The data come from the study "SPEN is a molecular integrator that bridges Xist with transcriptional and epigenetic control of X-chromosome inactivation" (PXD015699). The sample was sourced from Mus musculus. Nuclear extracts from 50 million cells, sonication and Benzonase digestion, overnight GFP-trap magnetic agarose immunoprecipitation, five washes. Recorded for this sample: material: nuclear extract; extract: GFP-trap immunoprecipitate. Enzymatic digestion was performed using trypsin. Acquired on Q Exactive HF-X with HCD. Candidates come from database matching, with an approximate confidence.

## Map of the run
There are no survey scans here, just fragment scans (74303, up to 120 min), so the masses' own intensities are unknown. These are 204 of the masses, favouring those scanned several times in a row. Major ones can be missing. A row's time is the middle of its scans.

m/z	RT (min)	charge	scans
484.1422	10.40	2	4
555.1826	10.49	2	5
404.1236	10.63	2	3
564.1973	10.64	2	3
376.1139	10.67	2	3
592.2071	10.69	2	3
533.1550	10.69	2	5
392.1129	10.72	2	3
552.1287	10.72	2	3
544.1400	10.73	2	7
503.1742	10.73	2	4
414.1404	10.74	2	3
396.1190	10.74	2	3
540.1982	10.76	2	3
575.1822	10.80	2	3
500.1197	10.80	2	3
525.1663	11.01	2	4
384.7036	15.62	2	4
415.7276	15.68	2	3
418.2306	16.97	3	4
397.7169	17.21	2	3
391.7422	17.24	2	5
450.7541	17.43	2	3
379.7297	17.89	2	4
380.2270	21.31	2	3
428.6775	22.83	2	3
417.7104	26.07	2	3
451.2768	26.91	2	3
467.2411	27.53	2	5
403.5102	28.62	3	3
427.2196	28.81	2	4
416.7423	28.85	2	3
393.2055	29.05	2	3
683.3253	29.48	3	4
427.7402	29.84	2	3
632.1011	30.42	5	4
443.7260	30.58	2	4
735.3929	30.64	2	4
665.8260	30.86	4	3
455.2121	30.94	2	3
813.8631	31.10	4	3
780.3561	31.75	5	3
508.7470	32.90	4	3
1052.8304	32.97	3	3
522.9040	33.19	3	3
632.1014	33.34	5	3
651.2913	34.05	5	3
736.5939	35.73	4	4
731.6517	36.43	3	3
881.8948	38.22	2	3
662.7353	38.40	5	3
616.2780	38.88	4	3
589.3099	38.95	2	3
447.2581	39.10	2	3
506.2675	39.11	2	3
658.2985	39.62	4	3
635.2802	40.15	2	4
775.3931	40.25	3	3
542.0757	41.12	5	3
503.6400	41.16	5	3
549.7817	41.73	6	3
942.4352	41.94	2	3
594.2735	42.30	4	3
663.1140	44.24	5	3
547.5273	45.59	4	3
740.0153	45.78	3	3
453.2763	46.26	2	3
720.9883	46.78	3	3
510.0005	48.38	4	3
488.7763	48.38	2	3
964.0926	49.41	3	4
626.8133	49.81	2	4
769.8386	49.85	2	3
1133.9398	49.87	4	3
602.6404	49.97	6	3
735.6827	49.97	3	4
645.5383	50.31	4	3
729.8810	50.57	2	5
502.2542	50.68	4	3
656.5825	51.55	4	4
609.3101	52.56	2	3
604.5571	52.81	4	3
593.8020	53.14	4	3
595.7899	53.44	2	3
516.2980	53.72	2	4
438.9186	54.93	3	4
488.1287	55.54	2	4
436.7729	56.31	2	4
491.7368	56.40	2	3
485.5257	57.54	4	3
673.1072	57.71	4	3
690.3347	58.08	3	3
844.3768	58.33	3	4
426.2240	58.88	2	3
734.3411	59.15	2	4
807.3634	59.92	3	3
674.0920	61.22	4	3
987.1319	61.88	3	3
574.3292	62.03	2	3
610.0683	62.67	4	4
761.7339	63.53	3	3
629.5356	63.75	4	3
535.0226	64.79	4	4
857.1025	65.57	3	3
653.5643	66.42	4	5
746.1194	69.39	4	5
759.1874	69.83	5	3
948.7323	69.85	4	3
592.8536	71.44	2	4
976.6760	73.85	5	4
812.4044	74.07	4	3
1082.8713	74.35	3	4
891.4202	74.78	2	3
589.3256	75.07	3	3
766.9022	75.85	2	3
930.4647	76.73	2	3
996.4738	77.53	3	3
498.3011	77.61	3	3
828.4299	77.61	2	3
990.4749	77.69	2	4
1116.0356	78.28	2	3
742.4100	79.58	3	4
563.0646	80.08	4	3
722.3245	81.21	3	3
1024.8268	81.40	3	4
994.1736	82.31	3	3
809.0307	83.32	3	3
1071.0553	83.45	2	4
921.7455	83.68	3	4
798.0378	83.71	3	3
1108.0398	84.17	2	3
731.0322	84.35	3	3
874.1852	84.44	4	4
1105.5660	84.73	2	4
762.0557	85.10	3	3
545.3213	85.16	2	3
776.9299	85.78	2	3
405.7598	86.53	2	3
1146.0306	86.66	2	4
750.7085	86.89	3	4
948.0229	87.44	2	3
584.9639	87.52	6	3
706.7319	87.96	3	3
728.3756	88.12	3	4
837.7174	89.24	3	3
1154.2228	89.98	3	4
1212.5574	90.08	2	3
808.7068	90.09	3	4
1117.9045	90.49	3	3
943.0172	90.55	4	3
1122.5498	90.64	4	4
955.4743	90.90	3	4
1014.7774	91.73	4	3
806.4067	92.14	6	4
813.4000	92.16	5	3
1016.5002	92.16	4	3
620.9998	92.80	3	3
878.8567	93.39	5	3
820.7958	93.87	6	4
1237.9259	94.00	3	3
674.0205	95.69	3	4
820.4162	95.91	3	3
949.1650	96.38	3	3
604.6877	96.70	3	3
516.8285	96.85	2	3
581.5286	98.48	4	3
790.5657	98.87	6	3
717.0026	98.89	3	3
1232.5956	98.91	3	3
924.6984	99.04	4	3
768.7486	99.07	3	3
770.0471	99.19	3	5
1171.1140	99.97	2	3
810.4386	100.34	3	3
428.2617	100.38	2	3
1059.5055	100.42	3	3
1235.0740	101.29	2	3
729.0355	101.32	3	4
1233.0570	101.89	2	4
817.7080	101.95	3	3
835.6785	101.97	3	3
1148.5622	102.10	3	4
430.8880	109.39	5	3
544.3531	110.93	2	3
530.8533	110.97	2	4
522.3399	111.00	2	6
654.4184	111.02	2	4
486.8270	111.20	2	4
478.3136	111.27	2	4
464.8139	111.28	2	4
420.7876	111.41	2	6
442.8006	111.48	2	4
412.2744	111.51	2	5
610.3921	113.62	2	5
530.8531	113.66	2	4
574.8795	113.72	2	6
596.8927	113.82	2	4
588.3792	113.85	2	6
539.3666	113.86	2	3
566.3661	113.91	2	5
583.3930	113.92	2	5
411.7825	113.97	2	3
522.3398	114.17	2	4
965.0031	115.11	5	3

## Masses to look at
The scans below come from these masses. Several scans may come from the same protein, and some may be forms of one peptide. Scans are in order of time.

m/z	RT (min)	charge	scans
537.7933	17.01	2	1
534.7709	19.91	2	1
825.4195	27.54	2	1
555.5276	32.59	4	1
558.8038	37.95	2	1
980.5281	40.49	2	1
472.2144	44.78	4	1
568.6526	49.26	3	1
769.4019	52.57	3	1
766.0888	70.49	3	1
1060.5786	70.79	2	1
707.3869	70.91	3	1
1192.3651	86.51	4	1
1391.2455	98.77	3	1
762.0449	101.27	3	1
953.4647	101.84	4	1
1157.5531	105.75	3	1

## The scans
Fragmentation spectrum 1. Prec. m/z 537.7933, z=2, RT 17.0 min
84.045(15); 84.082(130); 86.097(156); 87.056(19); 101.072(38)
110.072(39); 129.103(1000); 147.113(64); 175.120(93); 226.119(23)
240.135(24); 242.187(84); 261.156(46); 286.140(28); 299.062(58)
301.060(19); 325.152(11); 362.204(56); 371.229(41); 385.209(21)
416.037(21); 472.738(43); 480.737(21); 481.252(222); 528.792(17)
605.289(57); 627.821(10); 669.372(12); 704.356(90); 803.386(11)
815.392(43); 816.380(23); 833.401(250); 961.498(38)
Ions assigned:
m/z 84.045: imm(E-H2O)
m/z 84.082: imm(K-NH3)
m/z 86.097: imm(L/I)
m/z 87.056: imm(N)
m/z 129.103: y1-H2O
m/z 147.113: y1
m/z 242.187: b2
m/z 261.156: y2
m/z 362.204: y3
m/z 371.229: b3
m/z 472.738: y8-NH3²⁺
m/z 481.252: y8²⁺
m/z 528.792: p-H2O²⁺
m/z 605.289: y5
m/z 704.356: y6
m/z 815.392: y7-H2O
m/z 816.380: y7-NH3
m/z 833.401: y7
m/z 961.498: y8
Peptide candidates:
1) IKEVNETNK (prob. 99%)

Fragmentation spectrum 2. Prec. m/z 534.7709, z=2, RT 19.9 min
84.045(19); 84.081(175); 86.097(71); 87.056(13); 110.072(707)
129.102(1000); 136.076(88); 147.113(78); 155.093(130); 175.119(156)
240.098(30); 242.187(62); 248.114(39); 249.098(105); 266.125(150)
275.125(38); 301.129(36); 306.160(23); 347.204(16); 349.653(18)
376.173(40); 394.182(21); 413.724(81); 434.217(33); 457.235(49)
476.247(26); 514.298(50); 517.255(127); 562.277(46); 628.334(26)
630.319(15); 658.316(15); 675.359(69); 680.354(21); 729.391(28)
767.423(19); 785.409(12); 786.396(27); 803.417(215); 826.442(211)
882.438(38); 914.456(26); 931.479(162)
Ions assigned:
m/z 84.045: imm(Q-NH3)
m/z 86.097: imm(L/I)
m/z 110.072: imm(H)
m/z 175.119: y1
m/z 248.114: b2-H2O
m/z 249.098: b2-NH3
m/z 266.125: b2
m/z 306.160: y2
m/z 376.173: b3-H2O
m/z 394.182: b3
m/z 434.217: y3
m/z 562.277: y4
m/z 675.359: y5
m/z 786.396: y6-NH3
m/z 803.417: y6
m/z 914.456: y7-NH3
m/z 931.479: y7
Peptide candidates:
1) HQQLQQMR (prob. 99%)

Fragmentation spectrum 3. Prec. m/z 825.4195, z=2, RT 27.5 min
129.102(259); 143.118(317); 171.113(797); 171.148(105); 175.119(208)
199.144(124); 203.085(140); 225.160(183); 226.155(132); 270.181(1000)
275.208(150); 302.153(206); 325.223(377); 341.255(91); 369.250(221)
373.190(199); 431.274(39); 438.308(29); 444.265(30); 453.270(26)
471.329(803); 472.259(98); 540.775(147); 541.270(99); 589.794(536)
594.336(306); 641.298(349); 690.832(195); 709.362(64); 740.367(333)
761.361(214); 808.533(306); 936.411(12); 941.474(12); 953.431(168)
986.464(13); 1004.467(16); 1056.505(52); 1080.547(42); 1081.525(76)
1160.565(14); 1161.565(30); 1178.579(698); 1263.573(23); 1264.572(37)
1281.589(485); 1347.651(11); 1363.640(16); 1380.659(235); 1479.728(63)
Ions assigned:
m/z 143.118: a2
m/z 171.113: b2
m/z 171.148: internal VV-CO
m/z 175.119: y1
m/z 199.144: internal VV
m/z 203.085: internal VC
m/z 226.155: internal PK
m/z 270.181: b3
m/z 302.153: internal VVC
m/z 341.255: a4
m/z 369.250: b4
m/z 431.274: y3
m/z 444.265: a5
m/z 472.259: b5
m/z 541.270: y8²⁺
m/z 589.794: y9²⁺
m/z 594.336: y4
m/z 641.298: y10²⁺
m/z 690.832: y11²⁺
m/z 709.362: y5
m/z 740.367: y12²⁺
m/z 936.411: y7-NH3
m/z 941.474: b9
m/z 953.431: y7
m/z 1056.505: b10
m/z 1081.525: y8
m/z 1160.565: y9-H2O
m/z 1178.579: y9
m/z 1263.573: y10-H2O
m/z 1264.572: y10-NH3
m/z 1281.589: y10
m/z 1347.651: b12
m/z 1363.640: y11-NH3
m/z 1380.659: y11
m/z 1479.728: y12
Peptide candidates:
1) AVVVCPKDEDYKQR (prob. 99%)

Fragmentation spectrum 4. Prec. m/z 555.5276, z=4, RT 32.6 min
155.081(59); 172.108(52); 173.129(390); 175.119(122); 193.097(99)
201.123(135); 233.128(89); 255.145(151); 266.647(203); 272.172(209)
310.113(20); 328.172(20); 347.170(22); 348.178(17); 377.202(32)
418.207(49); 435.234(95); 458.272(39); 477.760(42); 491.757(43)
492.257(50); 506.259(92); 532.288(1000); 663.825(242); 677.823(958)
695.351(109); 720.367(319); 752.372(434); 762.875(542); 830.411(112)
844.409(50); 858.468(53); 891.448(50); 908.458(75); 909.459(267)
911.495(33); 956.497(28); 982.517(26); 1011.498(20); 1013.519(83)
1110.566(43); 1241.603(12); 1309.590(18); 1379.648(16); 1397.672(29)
Ions assigned:
m/z 175.119: y1
m/z 255.145: y2-NH3
m/z 266.647: y4²⁺
m/z 272.172: y2
m/z 328.172: b3
m/z 348.178: y5²⁺
m/z 418.207: y3-NH3
m/z 435.234: y3
m/z 491.757: b9²⁺
m/z 492.257: b9²⁺ 13C
m/z 532.288: y4
m/z 677.823: b15²⁺
m/z 695.351: y5
m/z 752.372: y6
m/z 762.875: b17²⁺
m/z 844.409: b18²⁺
m/z 908.458: b8-NH3
Peptide candidates:
1) RGNMPQR[Dimethyl]GGGGGSGGIGYPYPR (prob. 30%)
2) another sequence or form (prob. 70%)

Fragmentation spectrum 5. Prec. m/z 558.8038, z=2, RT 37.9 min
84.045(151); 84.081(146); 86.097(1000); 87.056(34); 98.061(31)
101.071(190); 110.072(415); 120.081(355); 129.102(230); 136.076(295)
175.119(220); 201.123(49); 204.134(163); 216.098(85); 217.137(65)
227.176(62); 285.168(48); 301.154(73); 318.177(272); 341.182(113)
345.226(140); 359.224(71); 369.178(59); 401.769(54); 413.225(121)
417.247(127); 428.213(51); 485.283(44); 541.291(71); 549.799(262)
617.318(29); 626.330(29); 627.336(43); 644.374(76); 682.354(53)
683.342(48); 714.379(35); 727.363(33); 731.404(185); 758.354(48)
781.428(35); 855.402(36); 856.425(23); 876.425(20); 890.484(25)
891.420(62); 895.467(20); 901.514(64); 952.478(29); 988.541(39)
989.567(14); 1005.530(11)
Ions assigned:
m/z 84.045: imm(Q-NH3)
m/z 84.081: imm(K-NH3)
m/z 86.097: imm(L/I)
m/z 87.056: imm(N)
m/z 101.071: a1
m/z 129.102: y1-H2O
m/z 201.123: internal LS
m/z 204.134: y2
m/z 216.098: b2
m/z 301.154: y3-NH3
m/z 318.177: y3
m/z 369.178: b4-NH3
m/z 417.247: y4
m/z 549.799: p-H2O²⁺
m/z 644.374: y6
m/z 682.354: b7-H2O
m/z 683.342: b7-NH3
m/z 714.379: y7-NH3
m/z 731.404: y7
m/z 781.428: b8-H2O
m/z 895.467: b9-H2O
m/z 901.514: y9
m/z 952.478: b10-H2O
m/z 988.541: y10
Peptide candidates:
1) QSGLSNLVNGK (prob. 99%)

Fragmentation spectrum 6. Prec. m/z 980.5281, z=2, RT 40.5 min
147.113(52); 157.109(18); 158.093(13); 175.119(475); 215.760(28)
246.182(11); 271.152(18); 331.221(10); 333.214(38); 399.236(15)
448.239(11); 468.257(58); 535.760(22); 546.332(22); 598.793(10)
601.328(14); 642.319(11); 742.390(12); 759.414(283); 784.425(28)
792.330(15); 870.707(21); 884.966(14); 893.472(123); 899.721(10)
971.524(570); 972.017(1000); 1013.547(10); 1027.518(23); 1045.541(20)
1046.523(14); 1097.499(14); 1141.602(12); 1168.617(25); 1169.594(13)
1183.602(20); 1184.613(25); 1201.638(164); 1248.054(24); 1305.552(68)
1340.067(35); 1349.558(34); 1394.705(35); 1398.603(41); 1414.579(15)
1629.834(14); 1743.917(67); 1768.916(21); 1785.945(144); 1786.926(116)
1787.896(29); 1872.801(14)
Ions assigned:
m/z 157.109: y1-H2O
m/z 158.093: y1-NH3
m/z 175.119: y1
m/z 271.152: b2
m/z 331.221: y2
m/z 742.390: b6-NH3
m/z 759.414: b6
m/z 884.966: b16-NH3²⁺
m/z 893.472: b16²⁺
m/z 971.524: p-H2O²⁺
m/z 972.017: p-NH3²⁺
m/z 1184.613: b10-NH3
m/z 1201.638: b10
m/z 1629.834: b15
m/z 1768.916: b16-NH3
m/z 1785.945: b16
m/z 1786.926: y16-NH3
Peptide candidates:
1) RNFILDQTNVSAAAQRR (prob. 90%)

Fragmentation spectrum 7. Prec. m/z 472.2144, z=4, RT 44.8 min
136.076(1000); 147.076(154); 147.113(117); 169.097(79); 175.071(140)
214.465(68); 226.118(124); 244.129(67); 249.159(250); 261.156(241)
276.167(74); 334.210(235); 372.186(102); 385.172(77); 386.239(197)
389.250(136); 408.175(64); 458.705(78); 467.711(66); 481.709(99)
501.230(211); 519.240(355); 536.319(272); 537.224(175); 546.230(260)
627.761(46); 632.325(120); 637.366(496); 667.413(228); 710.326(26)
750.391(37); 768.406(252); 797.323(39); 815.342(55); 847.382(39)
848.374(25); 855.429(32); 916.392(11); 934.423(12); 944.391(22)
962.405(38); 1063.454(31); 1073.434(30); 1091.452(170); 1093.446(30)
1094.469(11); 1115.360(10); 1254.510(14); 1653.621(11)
Ions assigned:
m/z 136.076: imm(Y)
m/z 147.113: y1
m/z 244.129: y2-NH3
m/z 261.156: y2
m/z 372.186: y3-H2O
m/z 408.175: b7²⁺
m/z 467.711: p-H2O⁴⁺
m/z 481.709: b8²⁺
m/z 501.230: y4-H2O
m/z 519.240: y4
m/z 537.224: b9-H2O²⁺
m/z 546.230: b9²⁺
m/z 627.761: b10²⁺
m/z 632.325: y5
m/z 815.342: b7
m/z 962.405: b8
m/z 1063.454: a9
m/z 1073.434: b9-H2O
m/z 1091.452: b9
m/z 1254.510: b10
Peptide candidates:
1) EDHGRGYFEYIEENK (prob. 99%)
Apparently also in the isolation window: SSMTFLTR [z=2] - b2 175.071, y2 276.167, y3 389.250, y4 536.319, y5 637.366, y6 768.406

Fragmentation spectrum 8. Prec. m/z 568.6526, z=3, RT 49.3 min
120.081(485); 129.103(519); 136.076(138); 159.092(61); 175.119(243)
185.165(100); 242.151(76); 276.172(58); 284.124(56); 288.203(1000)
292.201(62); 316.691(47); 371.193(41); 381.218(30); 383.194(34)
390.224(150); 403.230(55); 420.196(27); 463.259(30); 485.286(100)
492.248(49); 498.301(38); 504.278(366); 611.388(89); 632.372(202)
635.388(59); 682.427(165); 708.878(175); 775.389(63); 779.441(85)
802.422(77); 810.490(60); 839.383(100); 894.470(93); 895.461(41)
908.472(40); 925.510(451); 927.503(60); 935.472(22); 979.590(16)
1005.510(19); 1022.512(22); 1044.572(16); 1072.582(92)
Ions assigned:
m/z 120.081: imm(F)
m/z 175.119: y1
m/z 185.165: a2
m/z 276.172: internal FK
m/z 288.203: y2
m/z 316.691: y5²⁺
m/z 381.218: y6-H2O²⁺
m/z 390.224: y6²⁺
m/z 403.230: y3
m/z 463.259: b8²⁺
m/z 492.248: internal DFKT
m/z 498.301: b4
m/z 504.278: y4
m/z 611.388: b5
m/z 632.372: y5
m/z 682.427: b6
m/z 708.878: b12²⁺
m/z 779.441: y6
m/z 810.490: b7
m/z 894.470: y7
m/z 925.510: b8
m/z 1005.510: y8-NH3
m/z 1072.582: b9
Peptide candidates:
1) LVREIAQDFKTDLR (prob. 99%)

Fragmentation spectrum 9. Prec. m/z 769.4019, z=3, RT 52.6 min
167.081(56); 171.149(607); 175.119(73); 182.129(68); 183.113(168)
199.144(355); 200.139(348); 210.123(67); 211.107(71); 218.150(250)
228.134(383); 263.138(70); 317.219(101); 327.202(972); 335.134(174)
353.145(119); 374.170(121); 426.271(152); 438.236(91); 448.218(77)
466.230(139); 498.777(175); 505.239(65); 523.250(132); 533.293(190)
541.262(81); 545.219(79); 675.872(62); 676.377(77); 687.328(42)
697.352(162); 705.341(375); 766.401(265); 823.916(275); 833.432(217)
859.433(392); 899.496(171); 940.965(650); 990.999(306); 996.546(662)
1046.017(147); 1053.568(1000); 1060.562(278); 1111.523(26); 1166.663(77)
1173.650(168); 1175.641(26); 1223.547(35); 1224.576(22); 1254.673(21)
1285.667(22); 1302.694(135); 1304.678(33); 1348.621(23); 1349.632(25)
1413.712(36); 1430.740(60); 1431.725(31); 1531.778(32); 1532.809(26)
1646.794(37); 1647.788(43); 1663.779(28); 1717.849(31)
Ions assigned:
m/z 171.149: a2
m/z 199.144: b2
m/z 200.139: y2-H2O
m/z 218.150: y2
m/z 228.134: internal VQ
m/z 263.138: internal VY
m/z 317.219: y3
m/z 327.202: b3
m/z 426.271: b4
m/z 533.293: y5
m/z 687.328: y7-H2O
m/z 705.341: y7
m/z 766.401: y14²⁺
m/z 823.916: y15²⁺
m/z 833.432: y8
m/z 859.433: y16²⁺
m/z 940.965: y17²⁺
m/z 1046.017: y19-NH3²⁺
m/z 1060.562: y10
m/z 1173.650: y11
m/z 1285.667: y12-NH3
m/z 1302.694: y12
m/z 1413.712: y13-NH3
m/z 1430.740: y13
m/z 1717.849: y16
Peptide candidates:
1) VVQVYADTQEINLKGDSEVAK (prob. 99%)

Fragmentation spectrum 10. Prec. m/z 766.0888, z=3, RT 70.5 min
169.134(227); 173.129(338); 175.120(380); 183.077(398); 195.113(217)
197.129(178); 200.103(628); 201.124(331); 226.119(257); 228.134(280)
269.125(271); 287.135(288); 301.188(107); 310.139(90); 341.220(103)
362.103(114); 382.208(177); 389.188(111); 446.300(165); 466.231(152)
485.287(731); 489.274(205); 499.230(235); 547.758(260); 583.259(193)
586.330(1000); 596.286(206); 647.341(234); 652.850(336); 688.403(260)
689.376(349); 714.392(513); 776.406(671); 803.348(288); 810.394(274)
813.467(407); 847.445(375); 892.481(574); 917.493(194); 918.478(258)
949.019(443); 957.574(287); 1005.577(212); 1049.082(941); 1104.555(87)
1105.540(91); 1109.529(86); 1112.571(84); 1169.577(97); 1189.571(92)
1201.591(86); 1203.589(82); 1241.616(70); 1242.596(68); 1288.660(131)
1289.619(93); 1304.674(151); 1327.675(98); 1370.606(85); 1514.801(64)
Ions assigned:
m/z 183.077: b2-NH3
m/z 200.103: b2
m/z 269.125: b3-H2O
m/z 287.135: b3
m/z 382.208: b4-H2O
m/z 446.300: y4
m/z 892.481: y16²⁺
m/z 949.019: y17²⁺
m/z 1005.577: y18²⁺
m/z 1049.082: y19²⁺
m/z 1241.616: b12-H2O
m/z 1242.596: b12-NH3
Peptide candidates:
1) AQSLLSTDREASIDILHSIVK (prob. 90%)

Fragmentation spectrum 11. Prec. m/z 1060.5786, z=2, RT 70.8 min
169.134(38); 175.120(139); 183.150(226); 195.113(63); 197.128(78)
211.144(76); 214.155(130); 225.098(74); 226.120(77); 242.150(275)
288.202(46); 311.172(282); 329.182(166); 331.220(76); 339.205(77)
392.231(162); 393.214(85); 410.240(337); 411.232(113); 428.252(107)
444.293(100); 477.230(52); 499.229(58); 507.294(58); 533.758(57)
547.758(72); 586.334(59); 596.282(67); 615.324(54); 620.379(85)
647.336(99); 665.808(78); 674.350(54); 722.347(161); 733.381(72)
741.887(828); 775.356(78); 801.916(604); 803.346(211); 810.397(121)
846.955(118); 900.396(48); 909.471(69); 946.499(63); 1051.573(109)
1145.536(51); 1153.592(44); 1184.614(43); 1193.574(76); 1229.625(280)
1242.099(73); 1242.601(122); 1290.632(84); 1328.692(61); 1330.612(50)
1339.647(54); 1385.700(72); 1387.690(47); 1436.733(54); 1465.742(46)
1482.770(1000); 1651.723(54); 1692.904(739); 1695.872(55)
Ions assigned:
m/z 169.134: internal VP-CO
m/z 175.120: y1
m/z 183.150: internal PI-CO
m/z 197.128: internal VP
m/z 211.144: internal PI
m/z 214.155: a2
m/z 242.150: b2
m/z 288.202: y2
m/z 311.172: b3-H2O
m/z 329.182: b3
m/z 410.240: b4-H2O
m/z 428.252: b4
m/z 444.293: y4
m/z 507.294: b5-H2O
m/z 620.379: b6-H2O
m/z 733.381: y15-NH3²⁺
m/z 741.887: y15²⁺
m/z 846.955: y17²⁺
m/z 1051.573: p-H2O²⁺
m/z 1328.692: y13
m/z 1465.742: y15-NH3
m/z 1482.770: y15
m/z 1692.904: y17
Peptide candidates:
1) QLSVPIPGGSNGDVQQVGVIR (prob. 90%)

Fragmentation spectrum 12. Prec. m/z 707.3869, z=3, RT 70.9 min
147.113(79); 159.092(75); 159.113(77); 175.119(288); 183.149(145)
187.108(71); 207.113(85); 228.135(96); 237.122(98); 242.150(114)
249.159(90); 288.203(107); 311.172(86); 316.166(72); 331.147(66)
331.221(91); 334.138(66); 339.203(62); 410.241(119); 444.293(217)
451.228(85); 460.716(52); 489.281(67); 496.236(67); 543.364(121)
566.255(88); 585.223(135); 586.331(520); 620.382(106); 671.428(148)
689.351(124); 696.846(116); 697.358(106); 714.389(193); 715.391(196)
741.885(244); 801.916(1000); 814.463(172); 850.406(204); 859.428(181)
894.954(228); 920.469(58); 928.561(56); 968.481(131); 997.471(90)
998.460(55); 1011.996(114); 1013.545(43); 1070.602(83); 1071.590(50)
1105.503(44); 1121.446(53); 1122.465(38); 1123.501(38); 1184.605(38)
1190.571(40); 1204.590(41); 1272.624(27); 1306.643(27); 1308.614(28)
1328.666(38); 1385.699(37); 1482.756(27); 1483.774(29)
The same neutral mass as scan 11, in a different charge state and at about the same time. Shared peaks include that scan's b2, y1, y2, y4, y13, y15 and y15²⁺.
Ions assigned:
m/z 175.119: y1
m/z 242.150: b2
m/z 288.203: y2
m/z 311.172: b3-H2O
m/z 410.241: b4-H2O
m/z 444.293: y4
m/z 543.364: y5
m/z 620.382: b6-H2O
m/z 671.428: y6
m/z 741.885: y15²⁺
m/z 1070.602: y10
m/z 1204.590: b13-H2O
m/z 1328.666: y13
m/z 1385.699: y14
m/z 1482.756: y15
Peptide candidates:
1) QLSVPIPGGSNGDVQQVGVIR (prob. 99%)
Apparently also in the isolation window: HSMLGTYSDEFGNLDFER [z=3] - y3 451.228, y4 566.255, y7 850.406, y8 997.471

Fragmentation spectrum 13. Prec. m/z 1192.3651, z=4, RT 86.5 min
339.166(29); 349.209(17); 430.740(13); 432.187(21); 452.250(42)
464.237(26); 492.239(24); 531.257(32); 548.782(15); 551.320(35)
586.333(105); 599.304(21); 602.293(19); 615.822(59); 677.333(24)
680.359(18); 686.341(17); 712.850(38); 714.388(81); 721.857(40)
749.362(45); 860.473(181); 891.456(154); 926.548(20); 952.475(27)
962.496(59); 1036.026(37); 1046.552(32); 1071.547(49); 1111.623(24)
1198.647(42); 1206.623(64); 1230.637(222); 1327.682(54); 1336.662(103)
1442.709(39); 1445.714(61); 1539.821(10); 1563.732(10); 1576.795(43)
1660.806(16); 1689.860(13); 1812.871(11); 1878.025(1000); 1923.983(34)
Ions assigned: nothing assigned
Peptide candidates: unidentified

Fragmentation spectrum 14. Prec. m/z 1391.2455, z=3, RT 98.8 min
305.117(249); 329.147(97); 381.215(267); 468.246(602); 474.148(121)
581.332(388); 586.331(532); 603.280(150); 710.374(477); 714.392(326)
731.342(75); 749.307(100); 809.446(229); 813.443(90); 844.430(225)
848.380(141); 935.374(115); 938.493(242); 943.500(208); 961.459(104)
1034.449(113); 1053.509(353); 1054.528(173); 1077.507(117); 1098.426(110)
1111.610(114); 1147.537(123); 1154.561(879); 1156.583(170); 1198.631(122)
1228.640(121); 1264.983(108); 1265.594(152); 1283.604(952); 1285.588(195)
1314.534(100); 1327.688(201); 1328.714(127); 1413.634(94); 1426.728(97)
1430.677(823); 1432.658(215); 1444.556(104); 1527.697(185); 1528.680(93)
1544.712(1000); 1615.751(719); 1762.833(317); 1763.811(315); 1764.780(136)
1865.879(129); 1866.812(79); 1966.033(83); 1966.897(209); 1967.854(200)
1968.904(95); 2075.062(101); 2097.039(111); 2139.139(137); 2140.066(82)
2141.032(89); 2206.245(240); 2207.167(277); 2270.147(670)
Ions assigned:
m/z 329.147: internal NDV
m/z 381.215: y3
m/z 468.246: y4
m/z 474.148: internal DEND
m/z 581.332: y5
m/z 710.374: y6
m/z 809.446: y7
m/z 938.493: y8
m/z 1053.509: y9
m/z 1147.537: y20²⁺
m/z 1154.561: y10
m/z 1265.594: y11-H2O
m/z 1283.604: y11
m/z 1314.534: b23²⁺
m/z 1413.634: y12-NH3
m/z 1430.677: y12
m/z 1527.697: y13-NH3
m/z 1528.680: y26²⁺
m/z 1544.712: y13
m/z 1615.751: y14
m/z 1762.833: y15
m/z 1866.812: y32-H2O²⁺
m/z 1966.897: y17
Peptide candidates:
1) TCNCETEDYGEKFDENDVITCFANFETDEVELSYAK (prob. 90%)

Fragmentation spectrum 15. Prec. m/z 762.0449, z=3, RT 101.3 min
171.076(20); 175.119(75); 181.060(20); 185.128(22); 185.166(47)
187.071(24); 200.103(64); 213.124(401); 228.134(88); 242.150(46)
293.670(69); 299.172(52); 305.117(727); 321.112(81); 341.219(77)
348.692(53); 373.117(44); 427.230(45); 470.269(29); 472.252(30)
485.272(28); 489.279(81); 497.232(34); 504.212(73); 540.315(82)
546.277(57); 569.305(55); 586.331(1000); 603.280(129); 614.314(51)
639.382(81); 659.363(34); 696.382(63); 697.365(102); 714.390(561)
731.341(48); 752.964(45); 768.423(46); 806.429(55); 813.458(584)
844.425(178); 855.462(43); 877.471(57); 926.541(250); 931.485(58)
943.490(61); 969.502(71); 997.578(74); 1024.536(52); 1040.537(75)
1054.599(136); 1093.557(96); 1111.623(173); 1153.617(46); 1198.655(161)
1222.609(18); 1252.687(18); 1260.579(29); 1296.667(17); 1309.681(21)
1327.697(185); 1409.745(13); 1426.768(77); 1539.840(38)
Ions assigned:
m/z 175.119: y1
m/z 472.252: b4
m/z 546.277: y5
m/z 659.363: y6
m/z 731.341: b14-NH3²⁺
m/z 806.429: y7
m/z 877.471: y8
m/z 931.485: b9
m/z 1024.536: y9
m/z 1093.557: y10
m/z 1222.609: y11
m/z 1260.579: b12
Peptide candidates:
1) DRLSASSLTMES[Dehydrated]FAFLWAGGR (prob. 35%)
2) another sequence or form (prob. 65%)

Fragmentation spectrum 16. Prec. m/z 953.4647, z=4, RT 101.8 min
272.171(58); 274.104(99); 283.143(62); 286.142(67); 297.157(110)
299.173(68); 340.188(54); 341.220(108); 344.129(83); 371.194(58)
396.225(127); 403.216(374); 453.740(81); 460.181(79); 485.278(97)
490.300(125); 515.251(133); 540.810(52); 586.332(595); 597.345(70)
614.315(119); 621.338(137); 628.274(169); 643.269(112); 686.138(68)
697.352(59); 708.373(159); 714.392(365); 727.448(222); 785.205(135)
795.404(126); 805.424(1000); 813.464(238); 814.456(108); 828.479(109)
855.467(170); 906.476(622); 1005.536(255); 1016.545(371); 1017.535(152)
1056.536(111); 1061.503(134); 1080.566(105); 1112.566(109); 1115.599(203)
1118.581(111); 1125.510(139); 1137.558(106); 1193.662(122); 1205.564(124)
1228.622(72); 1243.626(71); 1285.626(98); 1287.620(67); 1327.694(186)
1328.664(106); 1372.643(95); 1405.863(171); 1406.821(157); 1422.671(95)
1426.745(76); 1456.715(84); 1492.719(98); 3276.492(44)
Ions assigned: nothing assigned
Peptide candidates: no reliable match

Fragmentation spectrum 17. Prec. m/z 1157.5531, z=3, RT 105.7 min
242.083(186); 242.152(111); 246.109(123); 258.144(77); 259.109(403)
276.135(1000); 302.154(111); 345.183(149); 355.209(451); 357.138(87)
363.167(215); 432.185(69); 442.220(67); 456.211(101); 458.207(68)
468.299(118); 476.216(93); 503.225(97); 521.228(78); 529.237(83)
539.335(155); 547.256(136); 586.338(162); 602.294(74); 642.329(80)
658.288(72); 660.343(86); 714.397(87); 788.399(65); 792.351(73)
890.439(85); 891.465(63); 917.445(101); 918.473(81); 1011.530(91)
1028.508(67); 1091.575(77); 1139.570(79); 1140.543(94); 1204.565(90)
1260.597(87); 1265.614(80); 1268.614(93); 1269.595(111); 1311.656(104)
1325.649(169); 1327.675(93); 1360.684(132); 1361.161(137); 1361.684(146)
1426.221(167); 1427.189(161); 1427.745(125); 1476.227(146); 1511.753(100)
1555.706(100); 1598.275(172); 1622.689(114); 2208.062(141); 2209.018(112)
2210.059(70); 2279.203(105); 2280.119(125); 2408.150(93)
Ions assigned: nothing assigned
Peptide candidates: no confident match

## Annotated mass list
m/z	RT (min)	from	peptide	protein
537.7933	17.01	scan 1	IKEVNETNK	Trim33
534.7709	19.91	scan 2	HQQLQQMR	Trim33
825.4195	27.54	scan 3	AVVVCPKDEDYKQR	Hnrnpu
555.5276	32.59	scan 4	RGNMPQR[Dimethyl]GGGGGSGGIGYPYPR (only a guess)	Hnrnpu, if the peptide is right
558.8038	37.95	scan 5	QSGLSNLVNGK	Trim33
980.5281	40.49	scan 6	RNFILDQTNVSAAAQRR	Hnrnpu
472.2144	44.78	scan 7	EDHGRGYFEYIEENK	Hnrnpu
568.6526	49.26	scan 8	LVREIAQDFKTDLR	H3c1 (or a close relative)
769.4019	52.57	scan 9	VVQVYADTQEINLKGDSEVAK	Trim33
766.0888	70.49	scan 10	AQSLLSTDREASIDILHSIVK	Psmd11
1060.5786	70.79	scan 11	QLSVPIPGGSNGDVQQVGVIR	Trim33
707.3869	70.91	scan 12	QLSVPIPGGSNGDVQQVGVIR	Trim33
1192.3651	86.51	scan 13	unknown	-
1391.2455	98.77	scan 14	TCNCETEDYGEKFDENDVITCFANFETDEVELSYAK	Hnrnpu
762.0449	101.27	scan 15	DRLSASSLTMES[Dehydrated]FAFLWAGGR (only a guess)	Hnrnpu, if the peptide is right
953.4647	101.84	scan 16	unknown	-
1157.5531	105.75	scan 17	unknown	-

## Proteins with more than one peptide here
- Scans 1, 2, 5, 9, 11 and 12: 5 peptides of E3 ubiquitin-protein ligase TRIM33 (Trim33, Q99PP7). These scans cover residues 176-196, 364-372, 544-551, 866-876 and 1059-1079 of its 1142 residues.
- Scans 3, 6, 7 and 14: 4 peptides of Heterogeneous nuclear ribonucleoprotein U (Hnrnpu, Q8VEK3). These scans cover residues 227-241, 364-399, 551-567 and 579-592 of its 800 residues. Scans 4 and 15 may belong here too.